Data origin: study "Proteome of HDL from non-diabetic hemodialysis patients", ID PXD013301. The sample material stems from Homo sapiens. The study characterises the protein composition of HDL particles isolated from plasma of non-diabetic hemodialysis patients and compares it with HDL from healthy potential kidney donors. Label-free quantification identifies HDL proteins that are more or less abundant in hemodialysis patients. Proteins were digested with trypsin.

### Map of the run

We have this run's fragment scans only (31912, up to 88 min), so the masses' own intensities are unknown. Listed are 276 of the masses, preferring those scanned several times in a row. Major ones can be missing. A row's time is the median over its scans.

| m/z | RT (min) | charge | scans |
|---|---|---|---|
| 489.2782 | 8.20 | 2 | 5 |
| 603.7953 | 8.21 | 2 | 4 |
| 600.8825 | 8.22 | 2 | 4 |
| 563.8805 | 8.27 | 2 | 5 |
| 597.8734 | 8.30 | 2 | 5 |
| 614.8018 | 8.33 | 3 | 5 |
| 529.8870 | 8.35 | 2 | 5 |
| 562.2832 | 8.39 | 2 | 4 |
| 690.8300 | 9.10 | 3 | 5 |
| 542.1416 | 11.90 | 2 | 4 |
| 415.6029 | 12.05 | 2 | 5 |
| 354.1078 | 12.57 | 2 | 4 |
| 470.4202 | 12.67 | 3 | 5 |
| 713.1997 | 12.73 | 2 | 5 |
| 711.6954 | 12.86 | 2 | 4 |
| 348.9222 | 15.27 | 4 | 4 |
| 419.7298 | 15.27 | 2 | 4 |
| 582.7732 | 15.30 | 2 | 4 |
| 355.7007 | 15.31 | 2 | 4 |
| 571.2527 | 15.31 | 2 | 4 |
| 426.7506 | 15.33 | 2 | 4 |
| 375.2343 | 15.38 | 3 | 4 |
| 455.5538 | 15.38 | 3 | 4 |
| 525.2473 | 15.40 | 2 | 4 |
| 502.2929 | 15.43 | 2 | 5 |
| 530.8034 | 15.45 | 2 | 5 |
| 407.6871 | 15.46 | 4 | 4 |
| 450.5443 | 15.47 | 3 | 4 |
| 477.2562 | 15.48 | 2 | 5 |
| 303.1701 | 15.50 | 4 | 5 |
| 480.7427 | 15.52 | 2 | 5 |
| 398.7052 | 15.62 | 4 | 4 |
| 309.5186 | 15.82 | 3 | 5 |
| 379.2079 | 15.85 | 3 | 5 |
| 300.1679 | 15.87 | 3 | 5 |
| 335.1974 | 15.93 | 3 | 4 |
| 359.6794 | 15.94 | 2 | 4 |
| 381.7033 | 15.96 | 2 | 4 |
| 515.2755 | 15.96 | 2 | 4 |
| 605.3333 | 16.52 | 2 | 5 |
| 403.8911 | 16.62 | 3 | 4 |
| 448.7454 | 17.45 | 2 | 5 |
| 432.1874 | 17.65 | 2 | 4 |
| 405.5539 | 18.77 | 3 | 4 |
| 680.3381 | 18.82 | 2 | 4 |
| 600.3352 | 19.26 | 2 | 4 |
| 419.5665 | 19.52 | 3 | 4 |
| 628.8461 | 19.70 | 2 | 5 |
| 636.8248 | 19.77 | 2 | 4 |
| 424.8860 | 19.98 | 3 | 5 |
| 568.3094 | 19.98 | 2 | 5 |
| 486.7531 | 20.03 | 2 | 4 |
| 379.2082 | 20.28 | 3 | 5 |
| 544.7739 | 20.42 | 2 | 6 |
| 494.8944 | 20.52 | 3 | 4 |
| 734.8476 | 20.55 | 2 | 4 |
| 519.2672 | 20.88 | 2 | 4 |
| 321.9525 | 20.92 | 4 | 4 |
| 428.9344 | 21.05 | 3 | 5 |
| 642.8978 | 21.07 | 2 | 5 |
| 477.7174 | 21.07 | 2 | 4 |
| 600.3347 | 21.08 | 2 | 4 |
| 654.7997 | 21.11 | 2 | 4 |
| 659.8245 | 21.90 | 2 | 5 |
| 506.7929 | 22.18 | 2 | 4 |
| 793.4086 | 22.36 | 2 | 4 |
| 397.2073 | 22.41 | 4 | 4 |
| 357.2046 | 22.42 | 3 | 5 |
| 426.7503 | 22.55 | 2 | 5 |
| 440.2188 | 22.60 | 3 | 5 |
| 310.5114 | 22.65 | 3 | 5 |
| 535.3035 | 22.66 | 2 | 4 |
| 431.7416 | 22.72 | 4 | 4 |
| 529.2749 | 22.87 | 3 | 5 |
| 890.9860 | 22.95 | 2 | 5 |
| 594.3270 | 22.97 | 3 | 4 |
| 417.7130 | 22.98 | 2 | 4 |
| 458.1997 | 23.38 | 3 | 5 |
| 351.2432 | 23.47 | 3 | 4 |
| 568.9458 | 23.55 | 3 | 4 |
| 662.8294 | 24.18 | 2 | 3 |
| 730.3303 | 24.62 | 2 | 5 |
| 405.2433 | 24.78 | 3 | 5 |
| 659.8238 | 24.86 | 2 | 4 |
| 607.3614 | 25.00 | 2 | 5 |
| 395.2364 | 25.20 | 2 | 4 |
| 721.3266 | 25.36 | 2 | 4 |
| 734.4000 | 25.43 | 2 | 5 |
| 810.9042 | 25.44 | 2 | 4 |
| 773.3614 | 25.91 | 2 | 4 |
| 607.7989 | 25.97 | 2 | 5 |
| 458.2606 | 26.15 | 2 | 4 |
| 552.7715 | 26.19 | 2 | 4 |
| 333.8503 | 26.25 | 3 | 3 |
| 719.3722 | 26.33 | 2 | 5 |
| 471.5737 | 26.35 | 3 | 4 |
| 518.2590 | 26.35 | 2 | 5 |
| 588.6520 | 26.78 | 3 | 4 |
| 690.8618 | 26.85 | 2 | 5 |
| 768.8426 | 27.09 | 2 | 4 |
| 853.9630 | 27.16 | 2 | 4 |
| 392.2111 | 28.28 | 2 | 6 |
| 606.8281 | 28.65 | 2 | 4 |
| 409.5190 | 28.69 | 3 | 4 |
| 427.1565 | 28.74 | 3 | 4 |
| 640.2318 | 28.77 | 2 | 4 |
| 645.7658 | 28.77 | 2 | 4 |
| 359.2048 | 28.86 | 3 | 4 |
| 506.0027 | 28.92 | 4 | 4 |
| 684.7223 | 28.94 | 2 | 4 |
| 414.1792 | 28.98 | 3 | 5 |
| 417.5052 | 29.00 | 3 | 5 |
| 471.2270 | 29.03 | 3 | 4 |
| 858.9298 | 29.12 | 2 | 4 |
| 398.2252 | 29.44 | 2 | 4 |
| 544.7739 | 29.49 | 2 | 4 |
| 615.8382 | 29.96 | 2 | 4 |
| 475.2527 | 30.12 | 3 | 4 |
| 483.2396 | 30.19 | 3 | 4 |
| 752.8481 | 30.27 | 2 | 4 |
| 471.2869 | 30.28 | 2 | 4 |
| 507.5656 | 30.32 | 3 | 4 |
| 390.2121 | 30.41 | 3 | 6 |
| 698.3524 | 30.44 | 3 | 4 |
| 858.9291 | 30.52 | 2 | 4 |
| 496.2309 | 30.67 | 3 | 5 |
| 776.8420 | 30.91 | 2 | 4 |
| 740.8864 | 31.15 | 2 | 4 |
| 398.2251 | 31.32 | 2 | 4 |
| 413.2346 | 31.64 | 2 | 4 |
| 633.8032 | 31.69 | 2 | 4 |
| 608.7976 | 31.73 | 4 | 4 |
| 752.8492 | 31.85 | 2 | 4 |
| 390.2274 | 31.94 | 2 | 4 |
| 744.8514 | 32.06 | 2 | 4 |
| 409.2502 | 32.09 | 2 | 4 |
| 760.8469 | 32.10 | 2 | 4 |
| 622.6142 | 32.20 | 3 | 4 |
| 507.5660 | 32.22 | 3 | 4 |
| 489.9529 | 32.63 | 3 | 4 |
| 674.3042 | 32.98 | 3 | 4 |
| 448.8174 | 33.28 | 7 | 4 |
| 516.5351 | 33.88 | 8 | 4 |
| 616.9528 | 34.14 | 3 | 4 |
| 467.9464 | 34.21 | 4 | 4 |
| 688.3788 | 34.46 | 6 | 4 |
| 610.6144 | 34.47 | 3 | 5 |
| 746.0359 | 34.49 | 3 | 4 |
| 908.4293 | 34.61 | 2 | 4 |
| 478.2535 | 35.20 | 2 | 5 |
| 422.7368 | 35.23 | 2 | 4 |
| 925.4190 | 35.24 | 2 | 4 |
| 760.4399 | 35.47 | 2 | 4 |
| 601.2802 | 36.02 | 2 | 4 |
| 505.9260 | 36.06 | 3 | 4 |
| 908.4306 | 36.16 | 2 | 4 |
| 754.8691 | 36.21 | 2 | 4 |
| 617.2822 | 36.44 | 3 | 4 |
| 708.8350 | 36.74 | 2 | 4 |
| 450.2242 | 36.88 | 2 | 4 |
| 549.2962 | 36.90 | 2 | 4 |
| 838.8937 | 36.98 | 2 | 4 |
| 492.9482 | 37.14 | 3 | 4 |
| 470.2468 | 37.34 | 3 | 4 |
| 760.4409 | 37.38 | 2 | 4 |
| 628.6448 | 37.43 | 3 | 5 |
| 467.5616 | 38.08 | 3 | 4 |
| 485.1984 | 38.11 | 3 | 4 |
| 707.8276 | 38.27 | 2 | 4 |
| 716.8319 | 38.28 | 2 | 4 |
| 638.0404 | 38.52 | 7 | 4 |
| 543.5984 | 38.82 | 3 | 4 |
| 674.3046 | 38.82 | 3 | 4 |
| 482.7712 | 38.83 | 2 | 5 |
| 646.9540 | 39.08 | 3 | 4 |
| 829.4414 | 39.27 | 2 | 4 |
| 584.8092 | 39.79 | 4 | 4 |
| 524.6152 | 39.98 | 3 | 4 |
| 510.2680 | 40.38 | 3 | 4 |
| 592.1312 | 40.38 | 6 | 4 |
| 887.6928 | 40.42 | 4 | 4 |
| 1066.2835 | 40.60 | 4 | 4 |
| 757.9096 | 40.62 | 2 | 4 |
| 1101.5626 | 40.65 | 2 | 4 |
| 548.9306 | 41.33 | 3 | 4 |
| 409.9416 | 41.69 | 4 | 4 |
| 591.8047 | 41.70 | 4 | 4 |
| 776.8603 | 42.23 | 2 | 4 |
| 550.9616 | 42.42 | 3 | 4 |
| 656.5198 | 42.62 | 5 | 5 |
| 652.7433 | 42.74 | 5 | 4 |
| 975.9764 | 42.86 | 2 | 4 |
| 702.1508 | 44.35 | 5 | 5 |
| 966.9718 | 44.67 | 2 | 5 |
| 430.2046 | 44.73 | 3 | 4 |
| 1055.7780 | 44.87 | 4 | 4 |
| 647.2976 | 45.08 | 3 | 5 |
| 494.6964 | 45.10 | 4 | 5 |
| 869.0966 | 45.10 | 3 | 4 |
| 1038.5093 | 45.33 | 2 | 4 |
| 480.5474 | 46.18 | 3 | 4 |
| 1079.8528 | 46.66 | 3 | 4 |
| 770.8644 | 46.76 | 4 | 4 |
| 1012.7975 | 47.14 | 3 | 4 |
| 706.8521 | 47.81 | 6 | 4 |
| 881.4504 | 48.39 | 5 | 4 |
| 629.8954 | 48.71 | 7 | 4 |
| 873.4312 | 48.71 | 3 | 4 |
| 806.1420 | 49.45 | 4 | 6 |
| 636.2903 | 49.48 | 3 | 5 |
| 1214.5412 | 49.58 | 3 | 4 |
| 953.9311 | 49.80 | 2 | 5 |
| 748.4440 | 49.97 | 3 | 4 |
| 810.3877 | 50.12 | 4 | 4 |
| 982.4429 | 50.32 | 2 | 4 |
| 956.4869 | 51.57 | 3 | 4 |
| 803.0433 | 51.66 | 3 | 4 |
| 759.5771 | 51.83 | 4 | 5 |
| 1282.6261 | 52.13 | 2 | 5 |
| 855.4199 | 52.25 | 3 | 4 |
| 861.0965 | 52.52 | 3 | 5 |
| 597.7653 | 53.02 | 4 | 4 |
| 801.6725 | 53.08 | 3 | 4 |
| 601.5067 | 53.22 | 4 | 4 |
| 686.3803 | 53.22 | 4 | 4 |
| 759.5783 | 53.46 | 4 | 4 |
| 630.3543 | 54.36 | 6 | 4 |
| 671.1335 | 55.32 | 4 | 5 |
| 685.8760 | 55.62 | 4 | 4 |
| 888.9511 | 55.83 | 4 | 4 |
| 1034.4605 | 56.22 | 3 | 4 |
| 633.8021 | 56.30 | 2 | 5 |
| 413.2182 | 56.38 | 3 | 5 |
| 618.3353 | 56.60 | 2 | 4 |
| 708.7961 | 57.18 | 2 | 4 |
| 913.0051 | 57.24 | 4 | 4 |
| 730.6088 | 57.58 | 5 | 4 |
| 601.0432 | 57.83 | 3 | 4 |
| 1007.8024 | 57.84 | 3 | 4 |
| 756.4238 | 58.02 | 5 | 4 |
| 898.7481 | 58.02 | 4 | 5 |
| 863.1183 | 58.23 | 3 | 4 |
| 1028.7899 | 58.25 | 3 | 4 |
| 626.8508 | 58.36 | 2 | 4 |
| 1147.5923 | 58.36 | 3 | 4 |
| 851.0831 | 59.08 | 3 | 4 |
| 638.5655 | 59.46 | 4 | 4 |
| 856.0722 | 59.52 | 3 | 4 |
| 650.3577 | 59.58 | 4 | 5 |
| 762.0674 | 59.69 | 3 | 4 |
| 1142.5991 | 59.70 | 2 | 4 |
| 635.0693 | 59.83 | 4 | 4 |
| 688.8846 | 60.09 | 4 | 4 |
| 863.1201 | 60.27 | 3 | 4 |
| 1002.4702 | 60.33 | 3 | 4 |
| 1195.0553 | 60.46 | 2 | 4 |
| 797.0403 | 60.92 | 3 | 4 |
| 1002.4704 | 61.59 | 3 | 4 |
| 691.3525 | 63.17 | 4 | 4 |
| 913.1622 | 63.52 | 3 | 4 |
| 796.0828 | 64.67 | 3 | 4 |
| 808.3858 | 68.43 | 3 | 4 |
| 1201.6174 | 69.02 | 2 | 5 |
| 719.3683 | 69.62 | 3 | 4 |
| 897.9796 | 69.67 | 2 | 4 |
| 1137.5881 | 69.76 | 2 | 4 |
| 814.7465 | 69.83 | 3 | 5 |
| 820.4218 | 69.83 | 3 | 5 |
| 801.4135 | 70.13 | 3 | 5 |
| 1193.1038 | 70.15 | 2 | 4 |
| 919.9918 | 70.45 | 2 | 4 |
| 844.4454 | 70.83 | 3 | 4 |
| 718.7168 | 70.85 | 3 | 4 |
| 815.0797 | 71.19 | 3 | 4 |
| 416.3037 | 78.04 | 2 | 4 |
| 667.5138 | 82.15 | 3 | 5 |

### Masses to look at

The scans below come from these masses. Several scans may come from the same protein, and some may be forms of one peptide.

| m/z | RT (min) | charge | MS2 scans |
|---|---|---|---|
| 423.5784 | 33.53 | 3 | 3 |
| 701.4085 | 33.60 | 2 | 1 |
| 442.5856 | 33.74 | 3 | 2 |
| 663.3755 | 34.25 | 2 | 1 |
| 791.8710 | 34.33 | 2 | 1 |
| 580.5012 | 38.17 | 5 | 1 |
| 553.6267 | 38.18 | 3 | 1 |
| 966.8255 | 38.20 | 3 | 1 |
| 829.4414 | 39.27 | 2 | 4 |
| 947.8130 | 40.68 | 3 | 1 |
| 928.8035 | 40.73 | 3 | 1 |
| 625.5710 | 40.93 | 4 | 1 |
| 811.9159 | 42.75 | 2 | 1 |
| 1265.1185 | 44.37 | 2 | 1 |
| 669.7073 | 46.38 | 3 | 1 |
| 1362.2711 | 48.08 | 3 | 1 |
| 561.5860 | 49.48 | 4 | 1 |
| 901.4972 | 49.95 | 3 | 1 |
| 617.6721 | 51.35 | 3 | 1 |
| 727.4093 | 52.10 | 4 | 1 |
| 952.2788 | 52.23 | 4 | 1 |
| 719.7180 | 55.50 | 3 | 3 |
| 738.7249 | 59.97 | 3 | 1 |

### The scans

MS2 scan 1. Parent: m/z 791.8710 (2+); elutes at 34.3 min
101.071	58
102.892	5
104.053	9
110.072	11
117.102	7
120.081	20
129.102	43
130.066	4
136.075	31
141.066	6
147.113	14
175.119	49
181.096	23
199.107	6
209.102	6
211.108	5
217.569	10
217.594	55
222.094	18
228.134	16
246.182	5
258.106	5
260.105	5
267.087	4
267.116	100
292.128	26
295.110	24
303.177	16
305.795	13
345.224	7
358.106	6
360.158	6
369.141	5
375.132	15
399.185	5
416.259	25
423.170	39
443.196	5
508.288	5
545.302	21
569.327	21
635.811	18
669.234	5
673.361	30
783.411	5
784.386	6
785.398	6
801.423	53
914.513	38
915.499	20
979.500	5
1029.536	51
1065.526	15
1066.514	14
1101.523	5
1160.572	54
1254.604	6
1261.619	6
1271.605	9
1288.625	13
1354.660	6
Assignment: MYQMDIQQELQR (99%)
Fragment matches: 101.071: imm Q, 104.053: imm M, 136.075: imm Y, 175.119: y1, 258.106: internal QE, 260.105: internal QM, 267.116: a2, 292.128: internal YQ, 295.110: b2, 303.177: y2, 360.158: internal MDI, 375.132: internal QMD, 416.259: y3, 423.170: b3, 545.302: y4, 635.811: y10-18^2, 669.234: b5, 673.361: y5, 783.411: y6-18, 784.386: y6-17, 801.423: y6, 914.513: y7, 1029.536: y8, 1160.572: y9, 1271.605: y10-17, 1288.625: y10

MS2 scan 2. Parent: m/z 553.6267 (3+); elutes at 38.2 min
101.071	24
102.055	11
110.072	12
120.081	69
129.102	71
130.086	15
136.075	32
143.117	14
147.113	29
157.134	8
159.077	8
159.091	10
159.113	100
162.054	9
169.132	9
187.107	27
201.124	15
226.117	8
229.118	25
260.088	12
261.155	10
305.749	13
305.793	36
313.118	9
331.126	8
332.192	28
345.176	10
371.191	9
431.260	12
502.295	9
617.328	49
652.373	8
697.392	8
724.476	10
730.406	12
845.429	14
Assignment: SVSDGIAALDLN[+0.9840]AVANK (99%)
Fragment matches: 129.102: y1-18, 130.086: y1-17, 147.113: y1, 159.113: a2, 187.107: b2, 201.124: internal LD-28, 229.118: internal LD, 260.088: internal SDG, 261.155: y2, 332.192: y3, 371.191: internal AALD, 431.260: y4, 502.295: y5, 617.328: y6, 730.406: y7, 845.429: y8

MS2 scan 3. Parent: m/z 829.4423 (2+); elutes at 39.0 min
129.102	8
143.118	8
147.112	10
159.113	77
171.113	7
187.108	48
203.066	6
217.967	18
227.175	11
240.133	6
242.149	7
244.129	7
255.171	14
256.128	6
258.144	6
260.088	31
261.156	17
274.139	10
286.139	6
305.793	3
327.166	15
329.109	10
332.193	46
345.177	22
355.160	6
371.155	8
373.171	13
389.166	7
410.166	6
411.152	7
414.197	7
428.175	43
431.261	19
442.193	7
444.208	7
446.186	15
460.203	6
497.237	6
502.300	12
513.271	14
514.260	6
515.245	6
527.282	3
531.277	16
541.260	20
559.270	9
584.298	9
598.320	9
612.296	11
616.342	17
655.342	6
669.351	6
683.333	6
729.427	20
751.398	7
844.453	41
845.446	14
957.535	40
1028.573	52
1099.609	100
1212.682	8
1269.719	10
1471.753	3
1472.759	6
Compared with scan 2, the neutral mass is about 0.99 Da lighter. Recurring here: that scan's b2, y1, y2, y3, y4 and y5. Moved by the same mass: scan 2's y6 to 616.342, y7 to 729.427, y8 to 844.453.
Assignment: SVSDGIAALDLNAVANK (99%)
Fragment matches: 129.102: y1-18, 143.118: internal GI-28, 147.112: y1, 159.113: a2, 171.113: internal GI, 187.108: b2, 203.066: internal SD, 242.149: internal GIA, 244.129: y2-17, 256.128: b3-18, 260.088: internal SDG, 261.156: y2, 274.139: b3, 286.139: internal DGI, 332.193: y3, 371.155: b4-18, 373.171: internal SDGI, 389.166: b4, 414.197: internal DLNA, 428.175: b5-18, 431.261: y4, 446.186: b5, 502.300: y5, 531.277: a6, 541.260: b6-18, 559.270: b6, 612.296: b7-18, 616.342: y6, 683.333: b8-18, 729.427: y7, 844.453: y8, 957.535: y9, 1028.573: y10, 1099.609: y11, 1212.682: y12, 1269.719: y13

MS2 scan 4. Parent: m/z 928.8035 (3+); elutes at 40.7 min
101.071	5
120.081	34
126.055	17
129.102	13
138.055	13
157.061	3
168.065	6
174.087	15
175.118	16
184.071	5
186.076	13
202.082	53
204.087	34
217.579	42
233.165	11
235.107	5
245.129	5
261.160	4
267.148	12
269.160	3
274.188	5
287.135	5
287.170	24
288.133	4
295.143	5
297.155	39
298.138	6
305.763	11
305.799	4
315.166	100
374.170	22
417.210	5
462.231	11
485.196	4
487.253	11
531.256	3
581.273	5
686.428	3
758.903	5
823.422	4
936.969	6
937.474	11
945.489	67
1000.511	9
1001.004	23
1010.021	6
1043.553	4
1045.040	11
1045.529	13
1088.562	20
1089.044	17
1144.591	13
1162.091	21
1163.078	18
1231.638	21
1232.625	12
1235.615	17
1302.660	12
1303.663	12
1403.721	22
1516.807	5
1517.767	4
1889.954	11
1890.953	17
Assignment: NSLFFSAQPFEITASTNNEGNLKVR (99%)
Fragment matches: 101.071: imm Q, 120.081: imm F, 174.087: a2, 175.118: y1, 184.071: b2-18, 202.082: b2, 233.165: internal LF-28, 235.107: internal FS, 245.129: internal PF, 261.160: internal LF, 267.148: internal FF-28, 274.188: y2, 287.135: internal SAQ, 287.170: a3, 295.143: internal FF, 297.155: b3-18, 298.138: b3-17, 315.166: b3, 374.170: internal PFE, 462.231: b4, 487.253: internal PFEI, 686.428: y6, 758.903: y14^2, 823.422: y15^2, 936.969: y17-17^2, 937.474: y17-17^2 13C, 945.489: y17^2, 1000.511: y18-18^2, 1001.004: y18-17^2, 1043.553: y9, 1045.040: y19^2, 1088.562: y20^2, 1144.591: y10, 1162.091: y21^2, 1231.638: y11, 1235.615: y22^2, 1302.660: y12, 1303.663: y12 13C, 1403.721: y13, 1516.807: y14, 1889.954: y17, 1890.953: y17 13C

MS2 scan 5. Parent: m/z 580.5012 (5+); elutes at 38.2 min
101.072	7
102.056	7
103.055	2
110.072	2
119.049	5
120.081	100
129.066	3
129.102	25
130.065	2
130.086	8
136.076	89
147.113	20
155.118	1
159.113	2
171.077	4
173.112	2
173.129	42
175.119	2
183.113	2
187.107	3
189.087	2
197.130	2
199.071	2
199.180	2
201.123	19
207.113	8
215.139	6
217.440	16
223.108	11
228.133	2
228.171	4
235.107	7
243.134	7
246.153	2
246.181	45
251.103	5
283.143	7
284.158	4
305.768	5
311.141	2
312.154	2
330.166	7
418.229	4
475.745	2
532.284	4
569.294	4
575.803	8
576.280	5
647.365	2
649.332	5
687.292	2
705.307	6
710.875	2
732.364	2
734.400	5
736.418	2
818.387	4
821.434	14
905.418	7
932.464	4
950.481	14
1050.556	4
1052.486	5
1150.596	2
Assignment: GAVDHKLSLESLTSYFSIESSTKGDVK (99%)
Fragment matches: 101.072: a2, 102.056: imm E, 110.072: imm H, 120.081: imm F, 129.066: b2, 129.102: y1-18, 130.086: y1-17, 136.076: imm Y, 147.113: y1, 171.077: internal TS-18, 173.129: internal LS-28, 183.113: internal LS-18, 189.087: internal TS, 197.130: internal LT-18, 201.123: internal LS, 207.113: internal FS-28, 215.139: internal LT, 223.108: internal SY-28, 228.133: b3, 228.171: y2-18, 235.107: internal FS, 243.134: internal LE, 246.181: y2, 251.103: internal SY, 312.154: internal SLE-18, 330.166: internal SLE, 418.229: y4, 475.745: y9^2, 532.284: y10^2, 569.294: b11^2, 575.803: y11^2, 647.365: y6, 649.332: y12^2, 710.875: b14-18^2, 734.400: y7, 821.434: y8, 932.464: y9-18, 950.481: y9, 1050.556: b10, 1150.596: y11

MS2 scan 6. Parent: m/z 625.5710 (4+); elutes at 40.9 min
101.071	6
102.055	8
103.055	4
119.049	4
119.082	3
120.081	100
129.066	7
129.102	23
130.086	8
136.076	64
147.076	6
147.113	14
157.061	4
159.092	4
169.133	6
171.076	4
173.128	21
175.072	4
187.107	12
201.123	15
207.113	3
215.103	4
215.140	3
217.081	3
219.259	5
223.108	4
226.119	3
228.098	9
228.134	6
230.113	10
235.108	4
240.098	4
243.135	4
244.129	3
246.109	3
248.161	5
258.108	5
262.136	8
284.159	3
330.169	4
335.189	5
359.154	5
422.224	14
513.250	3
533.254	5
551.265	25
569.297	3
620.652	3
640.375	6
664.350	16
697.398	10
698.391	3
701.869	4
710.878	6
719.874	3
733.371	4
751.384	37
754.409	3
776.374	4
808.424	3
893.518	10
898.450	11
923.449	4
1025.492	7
Compared with scan 5, this peptide measures about 399.21 Da lighter. The peaks in common include that scan's b2, b3, b11^2 and y1. Moved by the same mass: that scan's y7 to 335.189 (y3 here), y8 to 422.224 (y4 here), y9 to 551.265 (y5 here), y11 to 751.384 (y7 here).
Assignment: GAVDHKLSLESLTSYFSIESSTK (99%)
Fragment matches: 101.071: a2, 102.055: imm E, 120.081: imm F, 129.066: b2, 129.102: y1-18, 130.086: y1-17, 136.076: imm Y, 147.076: internal SS-28, 147.113: y1, 157.061: internal SS-18, 159.092: y3-18^2, 173.128: internal LS-28, 175.072: internal SS, 187.107: internal VD-28, 201.123: internal LS, 207.113: internal FS-28, 215.103: internal VD, 215.140: internal LT, 217.081: internal ES, 228.134: b3, 235.108: internal FS, 243.135: internal LE, 248.161: y2, 335.189: y3, 422.224: y4, 533.254: y5-18, 551.265: y5, 569.297: b11^2, 664.350: y6, 710.878: b14-18^2, 719.874: b14^2, 733.371: y7-18, 751.384: y7, 808.424: b8, 898.450: y8

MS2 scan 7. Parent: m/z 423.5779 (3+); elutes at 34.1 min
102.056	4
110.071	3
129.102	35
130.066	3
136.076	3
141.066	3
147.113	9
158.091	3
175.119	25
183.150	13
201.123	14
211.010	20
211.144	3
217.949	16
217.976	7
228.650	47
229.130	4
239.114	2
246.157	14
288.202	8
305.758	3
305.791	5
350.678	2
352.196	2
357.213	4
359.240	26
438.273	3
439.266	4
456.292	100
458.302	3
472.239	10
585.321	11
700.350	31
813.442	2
Assignment: DLKVEDIPLAR (99%)
Fragment matches: 102.056: imm E, 158.091: y1-17, 175.119: y1, 183.150: internal IP-28, 201.123: a2, 211.144: internal IP, 228.650: y4^2, 229.130: y2-17, 246.157: y2, 350.678: b6^2, 357.213: b3, 359.240: y3, 438.273: b4-18, 439.266: y4-17, 456.292: y4, 472.239: internal KVED, 585.321: b5, 700.350: b6, 813.442: b7

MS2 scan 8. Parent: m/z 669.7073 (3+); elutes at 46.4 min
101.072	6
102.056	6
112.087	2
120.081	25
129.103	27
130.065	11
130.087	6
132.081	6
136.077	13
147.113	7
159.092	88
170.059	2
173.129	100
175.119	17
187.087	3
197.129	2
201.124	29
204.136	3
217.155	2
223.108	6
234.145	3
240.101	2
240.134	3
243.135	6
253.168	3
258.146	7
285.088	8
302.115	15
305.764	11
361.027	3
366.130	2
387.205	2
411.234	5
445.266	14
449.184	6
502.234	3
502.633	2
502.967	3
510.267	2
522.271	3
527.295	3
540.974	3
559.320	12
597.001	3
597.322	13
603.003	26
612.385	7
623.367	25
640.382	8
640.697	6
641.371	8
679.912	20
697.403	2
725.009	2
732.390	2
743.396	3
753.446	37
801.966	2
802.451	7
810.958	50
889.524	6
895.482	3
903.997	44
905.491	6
Assignment: SLWDFLKLDVTTSIGRR (99%)
Fragment matches: 112.087: imm R-17, 120.081: imm F, 159.092: imm W, 173.129: a2, 175.119: y1, 201.124: b2, 240.134: internal SIG-18, 258.146: internal SIG, 302.115: internal WD, 387.205: b3, 445.266: y8^2, 449.184: internal WDF, 502.234: b4, 540.974: y14^3, 559.320: y10^2, 603.003: y15^3, 623.367: y11^2, 640.697: y16^3, 679.912: y12^2, 753.446: y13^2, 802.451: y14-17^2, 810.958: y14^2, 889.524: y8, 895.482: y15-17^2, 903.997: y15^2

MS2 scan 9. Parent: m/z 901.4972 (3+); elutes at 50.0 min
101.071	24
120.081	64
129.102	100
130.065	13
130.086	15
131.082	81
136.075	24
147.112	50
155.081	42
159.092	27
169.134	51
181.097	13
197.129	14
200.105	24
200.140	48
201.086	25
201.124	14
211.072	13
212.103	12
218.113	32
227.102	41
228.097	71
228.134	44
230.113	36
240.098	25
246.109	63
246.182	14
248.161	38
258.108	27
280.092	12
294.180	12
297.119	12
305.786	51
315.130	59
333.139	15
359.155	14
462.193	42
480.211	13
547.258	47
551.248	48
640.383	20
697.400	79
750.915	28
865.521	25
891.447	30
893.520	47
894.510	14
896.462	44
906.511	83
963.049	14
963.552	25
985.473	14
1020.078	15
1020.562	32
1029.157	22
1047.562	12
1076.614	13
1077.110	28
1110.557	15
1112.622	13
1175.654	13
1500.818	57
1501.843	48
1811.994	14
Assignment: [+57.0215]-TSSFALNLPTLPEVKFPEVDVLTK (75%)
Fragment matches: 120.081: imm F, 129.102: y1-18, 130.086: y1-17, 131.082: a1, 147.112: y1, 200.140: internal LN-28, 218.113: a2, 227.102: internal PE, 228.097: b2-18, 228.134: internal LN, 246.109: b2, 248.161: y2, 315.130: b3-18, 333.139: b3, 462.193: b4-18, 480.211: b4, 551.248: b5, 750.915: y13^2, 891.447: b8, 906.511: y16^2, 963.049: y17^2, 963.552: y17^2 13C, 1020.078: y18^2, 1047.562: y9, 1076.614: y19^2, 1077.110: y19^2 13C, 1175.654: y10, 1500.818: y13, 1811.994: y16

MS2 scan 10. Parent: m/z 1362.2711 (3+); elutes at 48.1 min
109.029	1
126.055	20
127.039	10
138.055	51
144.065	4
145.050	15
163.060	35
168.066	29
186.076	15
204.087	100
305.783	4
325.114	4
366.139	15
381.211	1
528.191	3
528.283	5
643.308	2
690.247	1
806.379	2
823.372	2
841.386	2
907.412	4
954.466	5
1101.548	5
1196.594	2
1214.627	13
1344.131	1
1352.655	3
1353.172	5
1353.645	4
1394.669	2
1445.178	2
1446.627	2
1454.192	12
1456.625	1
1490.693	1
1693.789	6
Assignment: ELC[+57.0215]TISHIFIPAMGN[+1378.4757]ITYDFSFK as its M+2 isotope (90%)
Fragment matches: 138.055: HexNAc fragment, 144.065: HexNAc fragment, 168.066: HexNAc-2H2O, 186.076: HexNAc-H2O, 204.087: HexNAc, 366.139: HexHexNAc, 381.211: y3, 528.191: Hex2HexNAc, 528.283: y4, 643.308: y5, 806.379: y6, 823.372: b7-18, 841.386: b7, 907.412: y7, 954.466: b8, 1101.548: b9, 1196.594: b10-18, 1214.627: b10, 1352.655: Y0^2, 1454.192: Y1^2, 1490.693: y13

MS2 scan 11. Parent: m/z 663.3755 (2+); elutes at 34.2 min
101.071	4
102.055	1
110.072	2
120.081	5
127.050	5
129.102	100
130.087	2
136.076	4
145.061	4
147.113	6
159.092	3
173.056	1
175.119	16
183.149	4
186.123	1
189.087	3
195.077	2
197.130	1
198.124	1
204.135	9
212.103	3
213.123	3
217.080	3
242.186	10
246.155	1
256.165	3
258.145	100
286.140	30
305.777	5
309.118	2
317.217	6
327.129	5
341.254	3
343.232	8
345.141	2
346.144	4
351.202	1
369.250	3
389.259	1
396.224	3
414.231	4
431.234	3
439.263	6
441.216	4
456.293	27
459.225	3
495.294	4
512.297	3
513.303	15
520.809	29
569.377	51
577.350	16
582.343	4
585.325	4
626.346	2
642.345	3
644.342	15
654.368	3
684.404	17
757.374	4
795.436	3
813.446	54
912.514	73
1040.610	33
Compared with scan 7, the neutral mass is about 57.02 Da heavier. Recurring here: that scan's y1, y2 and y4. Moved by the same mass: scan 7's b3 to 414.231, b5 to 642.345, b6 to 757.374.
Assignment: [+57.0215]-DLKVEDIPLAR (55%); or D[+57.0215]LKVEDIPLAR (30%)
Localization is not certain.
Fragment matches (top candidate): 102.055: imm E, 145.061: a1, 173.056: b1, 175.119: y1, 242.186: internal LK, 246.155: y2, 258.145: a2, 286.140: b2, 341.254: internal LKV, 396.224: b3-18, 414.231: b3, 439.263: y4-17, 456.293: y4, 495.294: b4-18, 512.297: y9-17^2, 513.303: b4, 520.809: y9^2, 569.377: y5, 577.350: y10^2, 642.345: b5, 654.368: parent-18^2, 684.404: y6, 757.374: b6, 795.436: y7-18, 813.446: y7, 912.514: y8, 1040.610: y9

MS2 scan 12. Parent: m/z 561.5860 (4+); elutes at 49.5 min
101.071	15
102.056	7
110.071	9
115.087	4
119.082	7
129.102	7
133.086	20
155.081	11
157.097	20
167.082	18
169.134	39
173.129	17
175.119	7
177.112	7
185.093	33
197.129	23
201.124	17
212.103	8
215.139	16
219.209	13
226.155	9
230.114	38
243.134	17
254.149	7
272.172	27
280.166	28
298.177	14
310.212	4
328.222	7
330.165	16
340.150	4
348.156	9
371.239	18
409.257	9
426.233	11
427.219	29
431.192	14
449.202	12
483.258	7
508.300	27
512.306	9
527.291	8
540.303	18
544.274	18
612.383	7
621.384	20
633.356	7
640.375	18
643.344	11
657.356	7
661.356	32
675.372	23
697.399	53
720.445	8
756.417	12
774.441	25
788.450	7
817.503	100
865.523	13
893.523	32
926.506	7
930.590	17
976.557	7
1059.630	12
Assignment: VPSYTLILPSLELPVLHVPR (99%)
Fragment matches: 102.056: imm E, 110.071: imm H, 169.134: a2, 175.119: y1, 197.129: b2, 272.172: y2, 280.166: internal LPS-18, 298.177: internal LPS, 310.212: internal LPV, 328.222: internal TLI, 330.165: internal SLE, 348.156: internal PSY, 371.239: y3, 409.257: y7^2, 427.219: internal PSLE, 449.202: internal PSYT, 508.300: y4, 540.303: internal PSLEL, 621.384: y5, 643.344: b6-18, 661.356: b6, 675.372: internal PSYTLI, 720.445: y6, 774.441: b7, 817.503: y7, 930.590: y8, 1059.630: y9

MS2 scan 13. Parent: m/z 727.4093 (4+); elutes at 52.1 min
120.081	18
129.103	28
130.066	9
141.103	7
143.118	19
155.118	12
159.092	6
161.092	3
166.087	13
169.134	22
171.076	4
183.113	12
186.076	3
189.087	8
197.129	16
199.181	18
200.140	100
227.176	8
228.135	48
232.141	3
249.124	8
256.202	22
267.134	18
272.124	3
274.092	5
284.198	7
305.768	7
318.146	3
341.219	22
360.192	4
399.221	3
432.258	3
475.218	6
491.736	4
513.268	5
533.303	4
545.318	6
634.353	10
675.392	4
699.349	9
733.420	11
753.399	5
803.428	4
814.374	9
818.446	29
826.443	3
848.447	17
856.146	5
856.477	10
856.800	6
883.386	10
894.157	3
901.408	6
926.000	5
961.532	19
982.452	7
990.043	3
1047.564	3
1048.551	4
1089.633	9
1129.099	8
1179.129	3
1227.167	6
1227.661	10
Assignment: NIILPVYDKSLWDFLKLDVTTSIGR (99%)
Fragment matches: 120.081: imm F, 159.092: imm W, 161.092: internal TS-28, 169.134: internal PV-28, 171.076: internal TS-18, 189.087: internal TS, 197.129: internal PV, 199.181: internal II-28, 200.140: a2, 227.176: internal II, 228.135: b2, 232.141: y2, 341.219: b3, 360.192: internal PVY, 432.258: y4, 475.218: internal PVYD, 533.303: y5, 545.318: y10^2, 634.353: y6, 675.392: y12^2, 733.420: y7, 818.446: y21^3, 848.447: y8, 856.146: y22^3, 856.477: y22^3 13C, 926.000: y16^2, 961.532: y9, 990.043: y17^2, 1047.564: y18^2, 1089.633: y10, 1129.099: y19^2, 1179.129: b20-17^2, 1227.167: y21^2, 1227.661: y21^2 13C

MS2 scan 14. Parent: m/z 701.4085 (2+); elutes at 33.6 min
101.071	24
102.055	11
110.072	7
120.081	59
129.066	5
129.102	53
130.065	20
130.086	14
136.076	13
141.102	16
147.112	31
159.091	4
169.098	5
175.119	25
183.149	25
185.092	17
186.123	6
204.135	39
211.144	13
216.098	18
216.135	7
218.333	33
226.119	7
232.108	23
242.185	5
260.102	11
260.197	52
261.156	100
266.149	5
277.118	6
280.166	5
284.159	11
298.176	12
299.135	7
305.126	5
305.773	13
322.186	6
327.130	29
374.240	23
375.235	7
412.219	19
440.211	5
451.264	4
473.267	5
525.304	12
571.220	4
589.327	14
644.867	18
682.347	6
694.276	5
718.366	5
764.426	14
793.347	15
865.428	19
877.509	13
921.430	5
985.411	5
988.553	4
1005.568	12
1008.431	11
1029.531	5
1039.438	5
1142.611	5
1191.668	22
Assignment: IPSVQINFKDLK (99%)
Fragment matches: 101.071: imm Q, 120.081: imm F, 129.102: y1-18, 130.086: y1-17, 147.112: y1, 183.149: a2, 211.144: b2, 242.185: y2-18, 260.197: y2, 266.149: internal PSV-18, 280.166: b3-18, 284.159: internal PSV, 298.176: b3, 412.219: internal PSVQ, 525.304: b5, 644.867: y11^2, 764.426: y6, 877.509: y7, 988.553: y8-17, 1005.568: y8, 1142.611: b10, 1191.668: y10

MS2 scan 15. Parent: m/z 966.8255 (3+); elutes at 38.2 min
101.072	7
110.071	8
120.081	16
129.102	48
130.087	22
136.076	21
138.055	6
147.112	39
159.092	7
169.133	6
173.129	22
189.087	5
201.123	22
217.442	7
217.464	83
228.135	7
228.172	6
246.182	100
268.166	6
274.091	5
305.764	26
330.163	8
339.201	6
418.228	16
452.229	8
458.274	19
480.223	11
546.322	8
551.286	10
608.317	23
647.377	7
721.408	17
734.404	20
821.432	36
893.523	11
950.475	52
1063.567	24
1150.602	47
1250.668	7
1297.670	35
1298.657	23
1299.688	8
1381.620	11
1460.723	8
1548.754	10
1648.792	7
The same neutral mass as scan 5, at another charge and at about the same time. The peaks in common include that scan's y1, y2, y4, y6, y7, y8, y9 and y11.
Assignment: GAVDHKLSLESLTSYFSIESSTKGDVK (99%)
Fragment matches: 101.072: a2, 110.071: imm H, 120.081: imm F, 129.102: y1-18, 130.087: y1-17, 136.076: imm Y, 147.112: y1, 173.129: internal LS-28, 189.087: internal TS, 201.123: internal LS, 228.135: b3, 228.172: y2-18, 246.182: y2, 330.163: internal SLE, 418.228: y4, 452.229: a5, 480.223: b5, 546.322: y5, 608.317: b6, 647.377: y6, 721.408: b7, 734.404: y7, 821.432: y8, 950.475: y9, 1063.567: y10, 1150.602: y11, 1250.668: b12, 1297.670: y12, 1460.723: y13, 1648.792: y15

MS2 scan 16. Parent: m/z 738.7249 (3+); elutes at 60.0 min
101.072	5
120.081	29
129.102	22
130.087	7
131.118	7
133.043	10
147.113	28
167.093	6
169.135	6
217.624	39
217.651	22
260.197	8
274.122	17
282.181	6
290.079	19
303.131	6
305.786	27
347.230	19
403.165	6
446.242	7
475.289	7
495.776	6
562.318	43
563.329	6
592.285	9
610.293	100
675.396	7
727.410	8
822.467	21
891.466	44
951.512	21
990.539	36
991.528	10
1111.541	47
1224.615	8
Assignment: [+57.0215]-HSITNPLAVLC[+57.0215]EFISQSIK (40%); or H[+57.0215]SITNPLAVLC[+57.0215]EFISQSIK (30%)
Localization is not certain.
Fragment matches (top candidate): 101.072: imm Q, 120.081: imm F, 129.102: y1-18, 130.087: y1-17, 133.043: imm C(cam), 147.113: y1, 167.093: a1, 260.197: y2, 274.122: internal LC[+57.0215], 282.181: internal PLA, 290.079: internal C[+57.0215]E, 303.131: internal SQS, 347.230: y3, 403.165: internal LC[+57.0215]E, 446.242: b8^2, 475.289: y4, 495.776: b9^2, 562.318: y5, 592.285: b5-18, 610.293: b5, 675.396: y6, 822.467: y7, 891.466: b8, 951.512: y8, 990.539: b9, 1111.541: y9, 1224.615: y10

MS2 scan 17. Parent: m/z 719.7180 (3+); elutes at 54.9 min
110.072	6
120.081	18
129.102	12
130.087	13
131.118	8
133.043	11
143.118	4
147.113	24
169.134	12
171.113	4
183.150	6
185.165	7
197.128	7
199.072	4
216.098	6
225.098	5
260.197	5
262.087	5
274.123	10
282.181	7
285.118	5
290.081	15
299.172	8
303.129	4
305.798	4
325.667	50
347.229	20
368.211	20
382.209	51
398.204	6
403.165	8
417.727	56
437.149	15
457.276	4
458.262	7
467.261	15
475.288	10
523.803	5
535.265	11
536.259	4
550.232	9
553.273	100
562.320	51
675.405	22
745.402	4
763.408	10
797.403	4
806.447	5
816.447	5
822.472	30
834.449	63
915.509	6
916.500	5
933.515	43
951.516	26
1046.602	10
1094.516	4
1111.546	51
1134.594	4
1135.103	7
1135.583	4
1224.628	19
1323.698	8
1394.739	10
Assignment: HSITNPLAVLC[+57.0215]EFISQSIK (99%)
Fragment matches: 110.072: imm H, 120.081: imm F, 129.102: y1-18, 130.087: y1-17, 133.043: imm C(cam), 143.118: internal AV-28, 147.113: y1, 171.113: internal AV, 216.098: internal TN, 225.098: b2, 260.197: y2, 262.087: internal C[+57.0215]E-28, 274.123: internal LC[+57.0215], 282.181: internal PLA, 285.118: internal SQS-18, 290.081: internal C[+57.0215]E, 303.129: internal SQS, 325.667: b6^2, 347.229: y3, 382.209: b7^2, 403.165: internal LC[+57.0215]E, 417.727: b8^2, 437.149: internal C[+57.0215]EF, 457.276: y4-18, 458.262: y4-17, 467.261: b9^2, 475.288: y4, 523.803: b10^2, 535.265: b5-18, 550.232: internal LC[+57.0215]EF, 553.273: b5, 562.320: y5, 675.405: y6, 745.402: b7-18, 763.408: b7, 806.447: a8, 822.472: y7, 834.449: b8, 915.509: b9-18, 933.515: b9, 951.516: y8, 1046.602: b10, 1094.516: y9-17, 1111.546: y9, 1224.628: y10, 1323.698: y11, 1394.739: y12

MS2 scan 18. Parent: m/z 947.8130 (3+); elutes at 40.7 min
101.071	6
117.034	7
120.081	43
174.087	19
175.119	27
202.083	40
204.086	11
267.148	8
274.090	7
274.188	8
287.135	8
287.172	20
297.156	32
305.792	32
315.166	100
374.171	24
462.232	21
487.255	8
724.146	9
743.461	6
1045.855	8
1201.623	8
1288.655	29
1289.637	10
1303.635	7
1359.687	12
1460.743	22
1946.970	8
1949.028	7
Assignment: NSLFFSAQPFEITASTNNEGNLK[+57.0215]VR (30%)
Fragment matches: 101.071: imm Q, 120.081: imm F, 174.087: a2, 175.119: y1, 202.083: b2, 274.188: y2, 287.135: internal SAQ, 287.172: a3, 297.156: b3-18, 315.166: b3, 374.171: internal PFE, 462.232: b4, 487.255: internal PFEI, 743.461: y6, 1201.623: y10, 1288.655: y11, 1359.687: y12, 1460.743: y13, 1946.970: y17

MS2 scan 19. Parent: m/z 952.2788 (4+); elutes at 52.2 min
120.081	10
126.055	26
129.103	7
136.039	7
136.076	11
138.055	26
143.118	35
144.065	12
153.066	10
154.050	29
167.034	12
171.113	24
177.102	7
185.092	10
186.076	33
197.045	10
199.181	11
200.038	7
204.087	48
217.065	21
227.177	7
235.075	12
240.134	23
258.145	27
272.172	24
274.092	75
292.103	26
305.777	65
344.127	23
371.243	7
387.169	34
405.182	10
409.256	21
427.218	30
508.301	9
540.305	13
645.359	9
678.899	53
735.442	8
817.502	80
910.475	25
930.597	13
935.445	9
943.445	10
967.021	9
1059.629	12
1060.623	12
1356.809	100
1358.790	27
Relative to scan 12, this peptide measures about 1562.77 Da heavier. The peaks in common include scan 12's y2, y3, y4, y7, y7^2, y8 and y9.
Assignment: AVSM[+15.9949]PSFSILGSDVRVPSYTLILPSLELPVLHVPR (90%)
Fragment matches: 120.081: imm F, 136.076: imm Y, 143.118: a2, 171.113: b2, 185.092: internal PS, 199.181: internal IL-28, 217.065: internal SM[+15.9949]-18, 227.177: internal IL, 235.075: internal SM[+15.9949], 240.134: b3-18, 258.145: b3, 272.172: y2, 371.243: y3, 387.169: b4-18, 405.182: b4, 409.256: y7^2, 427.218: internal PSLE, 508.301: y4, 540.305: internal PSLEL, 645.359: internal PSFSIL, 678.899: y12^2, 735.442: y13^2, 817.502: y7, 930.597: y8, 1059.629: y9, 1356.809: y12

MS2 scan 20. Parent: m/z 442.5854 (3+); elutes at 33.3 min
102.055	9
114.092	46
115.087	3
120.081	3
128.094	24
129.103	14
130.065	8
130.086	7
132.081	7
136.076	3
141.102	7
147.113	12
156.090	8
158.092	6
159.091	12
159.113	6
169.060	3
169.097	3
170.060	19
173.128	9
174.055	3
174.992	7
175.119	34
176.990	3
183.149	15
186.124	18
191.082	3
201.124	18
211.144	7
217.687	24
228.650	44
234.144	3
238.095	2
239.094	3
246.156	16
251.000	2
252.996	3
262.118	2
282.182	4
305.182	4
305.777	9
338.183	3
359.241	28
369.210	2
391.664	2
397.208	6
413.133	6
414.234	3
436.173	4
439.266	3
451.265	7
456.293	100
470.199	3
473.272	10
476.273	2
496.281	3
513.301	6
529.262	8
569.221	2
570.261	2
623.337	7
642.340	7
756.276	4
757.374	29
Assignment: [+57.0215]-DLKVEDIPLAR (40%); or DLK[+57.0215]VEDIPLAR (25%); or D[+57.0215]LKVEDIPLAR (10%)
Localization is not certain.
Fragment matches (top candidate): 102.055: imm E, 158.092: y1-17, 175.119: y1, 183.149: internal IP-28, 211.144: internal IP, 228.650: y4^2, 246.156: y2, 282.182: internal PLA, 359.241: y3, 397.208: b3-17, 414.234: b3, 439.266: y4-17, 456.293: y4, 496.281: b4-17, 513.301: b4, 642.340: b5, 757.374: b6

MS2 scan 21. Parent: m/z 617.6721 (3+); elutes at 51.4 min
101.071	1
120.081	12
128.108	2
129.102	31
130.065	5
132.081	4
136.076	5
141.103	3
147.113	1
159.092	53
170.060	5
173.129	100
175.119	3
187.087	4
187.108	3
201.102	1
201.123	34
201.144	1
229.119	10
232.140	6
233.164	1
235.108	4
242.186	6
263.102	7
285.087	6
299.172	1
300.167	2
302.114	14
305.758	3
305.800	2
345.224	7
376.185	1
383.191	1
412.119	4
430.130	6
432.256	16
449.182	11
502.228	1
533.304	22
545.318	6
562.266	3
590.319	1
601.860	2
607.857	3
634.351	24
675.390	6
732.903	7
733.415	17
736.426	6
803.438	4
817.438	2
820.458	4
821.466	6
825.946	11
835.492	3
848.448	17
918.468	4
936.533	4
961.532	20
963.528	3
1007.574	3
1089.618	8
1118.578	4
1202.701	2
Relative to scan 8, this peptide measures about 156.11 Da lighter. Shared peaks include that scan's b2, b4 and y1. Moved by the same mass, divided by the ion's charge: that scan's y8 to 733.415 (y7 here), y11^2 to 545.318 (y10^2 here), y12^2 to 601.860 (y11^2 here), y13^2 to 675.390 (y12^2 here), y14^2 to 732.903 (y13^2 here).
Assignment: SLWDFLKLDVTTSIGR (99%)
Fragment matches: 120.081: imm F, 159.092: imm W, 173.129: a2, 175.119: y1, 201.123: b2, 232.140: y2, 235.108: internal DF-28, 242.186: internal LK, 263.102: internal DF, 302.114: internal WD, 345.224: y3, 376.185: internal DFL, 432.256: y4, 449.182: internal WDF, 502.228: b4, 533.304: y5, 545.318: y10^2, 562.266: internal LWDF, 601.860: y11^2, 634.351: y6, 675.390: y12^2, 732.903: y13^2, 733.415: y7, 817.438: y14-17^2, 825.946: y14^2, 848.448: y8, 961.532: y9, 1089.618: y10, 1118.578: b9, 1202.701: y11
Likely co-fragmented peptide: DLATVYVDVLK, charge 2, m/z 618.35; its peaks: 147.113: y1, 229.119: b2, 736.426: y6, 835.492: y7, 936.533: y8, 1007.574: y9

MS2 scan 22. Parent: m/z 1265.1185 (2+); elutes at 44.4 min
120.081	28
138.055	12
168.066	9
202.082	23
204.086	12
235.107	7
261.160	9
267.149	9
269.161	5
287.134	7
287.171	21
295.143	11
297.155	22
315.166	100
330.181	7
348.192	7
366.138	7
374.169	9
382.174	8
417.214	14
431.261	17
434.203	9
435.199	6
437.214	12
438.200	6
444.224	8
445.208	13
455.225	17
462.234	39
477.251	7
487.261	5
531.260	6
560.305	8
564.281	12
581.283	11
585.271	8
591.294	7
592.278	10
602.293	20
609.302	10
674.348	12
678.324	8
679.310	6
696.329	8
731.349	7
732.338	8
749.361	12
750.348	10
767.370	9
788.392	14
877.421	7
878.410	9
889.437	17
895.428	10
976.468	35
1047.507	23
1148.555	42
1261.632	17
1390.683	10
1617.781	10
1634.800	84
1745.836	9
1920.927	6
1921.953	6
Relative to scan 4, the neutral mass is about 255.17 Da lighter. Shared peaks include that scan's b2, b3 and b4. Moved by the same mass: that scan's y6 to 431.261 (y4 here), y9 to 788.392 (y7 here), y10 to 889.437 (y8 here), y11 to 976.468 (y9 here), y12 to 1047.507 (y10 here).
Assignment: NSLFFSAQPFEITASTNNEGNLK (99%)
Fragment matches: 120.081: imm F, 202.082: b2, 235.107: internal FS, 261.160: internal LF, 267.149: internal FF-28, 287.134: internal SAQ, 287.171: a3, 295.143: internal FF, 297.155: b3-18, 315.166: b3, 330.181: internal SLF-18, 348.192: internal SLF, 374.169: internal PFE, 382.174: internal FFS, 431.261: y4, 434.203: internal FSAQ, 444.224: b4-18, 445.208: b4-17, 462.234: b4, 560.305: y5, 591.294: b5-18, 592.278: b5-17, 609.302: b5, 674.348: y6, 678.324: b6-18, 679.310: b6-17, 696.329: b6, 749.361: b7-18, 750.348: b7-17, 767.370: b7, 788.392: y7, 877.421: b8-18, 878.410: b8-17, 889.437: y8, 895.428: b8, 976.468: y9, 1047.507: y10, 1148.555: y11, 1261.632: y12, 1390.683: y13, 1617.781: y15-17, 1634.800: y15, 1745.836: y16-17, 1920.927: y18

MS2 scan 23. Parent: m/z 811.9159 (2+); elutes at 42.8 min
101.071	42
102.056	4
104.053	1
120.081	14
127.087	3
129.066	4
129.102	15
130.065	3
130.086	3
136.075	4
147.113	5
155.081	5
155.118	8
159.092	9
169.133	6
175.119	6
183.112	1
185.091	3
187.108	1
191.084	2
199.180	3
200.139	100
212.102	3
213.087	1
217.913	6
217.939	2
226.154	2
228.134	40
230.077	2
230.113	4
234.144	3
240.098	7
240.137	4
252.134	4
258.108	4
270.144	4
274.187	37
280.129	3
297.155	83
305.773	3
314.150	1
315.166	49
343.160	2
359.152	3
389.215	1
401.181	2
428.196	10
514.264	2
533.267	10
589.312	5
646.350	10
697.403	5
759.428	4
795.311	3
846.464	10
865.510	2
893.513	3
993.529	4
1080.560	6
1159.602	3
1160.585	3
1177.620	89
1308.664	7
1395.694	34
Assignment: [+57.0215]-AVSMPSFSILGSDVR (85%)
Fragment matches: 101.071: a1, 104.053: imm M, 120.081: imm F, 129.066: b1, 175.119: y1, 185.091: internal PS, 187.108: internal VS, 200.139: a2, 228.134: b2, 274.187: y2, 297.155: b3-18, 315.166: b3, 389.215: y3, 428.196: b4-18, 533.267: y5, 589.312: y11^2, 646.350: y6, 759.428: y7, 846.464: y8, 993.529: y9, 1080.560: y10, 1159.602: y11-18, 1160.585: y11-17, 1177.620: y11, 1308.664: y12, 1395.694: y13

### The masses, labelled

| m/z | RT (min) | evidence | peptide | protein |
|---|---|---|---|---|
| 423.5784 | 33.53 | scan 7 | DLKVEDIPLAR | APOB |
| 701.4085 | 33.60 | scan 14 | IPSVQINFKDLK | APOB |
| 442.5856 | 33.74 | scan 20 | [+57.0215]-DLKVEDIPLAR (only a guess) | APOB, if the peptide is right |
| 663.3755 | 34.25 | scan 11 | [+57.0215]-DLKVEDIPLAR (site uncertain) | APOB |
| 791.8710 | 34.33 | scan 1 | MYQMDIQQELQR | APOB |
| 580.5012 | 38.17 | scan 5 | GAVDHKLSLESLTSYFSIESSTKGDVK | APOB |
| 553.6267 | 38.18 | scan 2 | SVSDGIAALDLN[+0.9840]AVANK | APOB |
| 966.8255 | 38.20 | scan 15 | GAVDHKLSLESLTSYFSIESSTKGDVK | APOB |
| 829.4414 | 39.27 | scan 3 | SVSDGIAALDLNAVANK | APOB |
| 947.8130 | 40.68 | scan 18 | NSLFFSAQPFEITASTNNEGNLK[+57.0215]VR (only a guess) | APOB, if the peptide is right |
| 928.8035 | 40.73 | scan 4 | NSLFFSAQPFEITASTNNEGNLKVR | APOB |
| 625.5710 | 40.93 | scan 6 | GAVDHKLSLESLTSYFSIESSTK | APOB |
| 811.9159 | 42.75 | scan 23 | [+57.0215]-AVSMPSFSILGSDVR | APOB |
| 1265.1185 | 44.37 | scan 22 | NSLFFSAQPFEITASTNNEGNLK | APOB |
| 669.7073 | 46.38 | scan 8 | SLWDFLKLDVTTSIGRR | APOB |
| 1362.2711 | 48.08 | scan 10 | ELC[+57.0215]TISHIFIPAMGN[+1378.4757]ITYDFSFK as its M+2 isotope | APOB |
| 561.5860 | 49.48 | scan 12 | VPSYTLILPSLELPVLHVPR | APOB |
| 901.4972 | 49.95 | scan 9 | [+57.0215]-TSSFALNLPTLPEVKFPEVDVLTK (uncertain) | APOB, if the peptide is right |
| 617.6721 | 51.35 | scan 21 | SLWDFLKLDVTTSIGR | APOB |
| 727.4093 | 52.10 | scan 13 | NIILPVYDKSLWDFLKLDVTTSIGR | APOB |
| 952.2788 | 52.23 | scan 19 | AVSM[+15.9949]PSFSILGSDVRVPSYTLILPSLELPVLHVPR | APOB |
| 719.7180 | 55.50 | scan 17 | HSITNPLAVLC[+57.0215]EFISQSIK | APOB |
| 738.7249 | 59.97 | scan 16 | [+57.0215]-HSITNPLAVLC[+57.0215]EFISQSIK (only a guess) | APOB, if the peptide is right |

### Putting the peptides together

- Scans 1, 2, 3, 4, 5, 6, 7, 8, 10, 11, 12, 13, 14, 15, 17, 19, 21, 22 and 23: 16 peptides of Apolipoprotein B-100 (APOB, P04114). These scans cover residues 2523-2534, 2626-2637, 2695-2705, 3035-3059, 3184-3202, 3277-3311, 3322-3344, 3475-3501, 3674-3699 and 3830-3846 of its 4563 residues. Scans 9, 16, 18 and 20 may belong here too.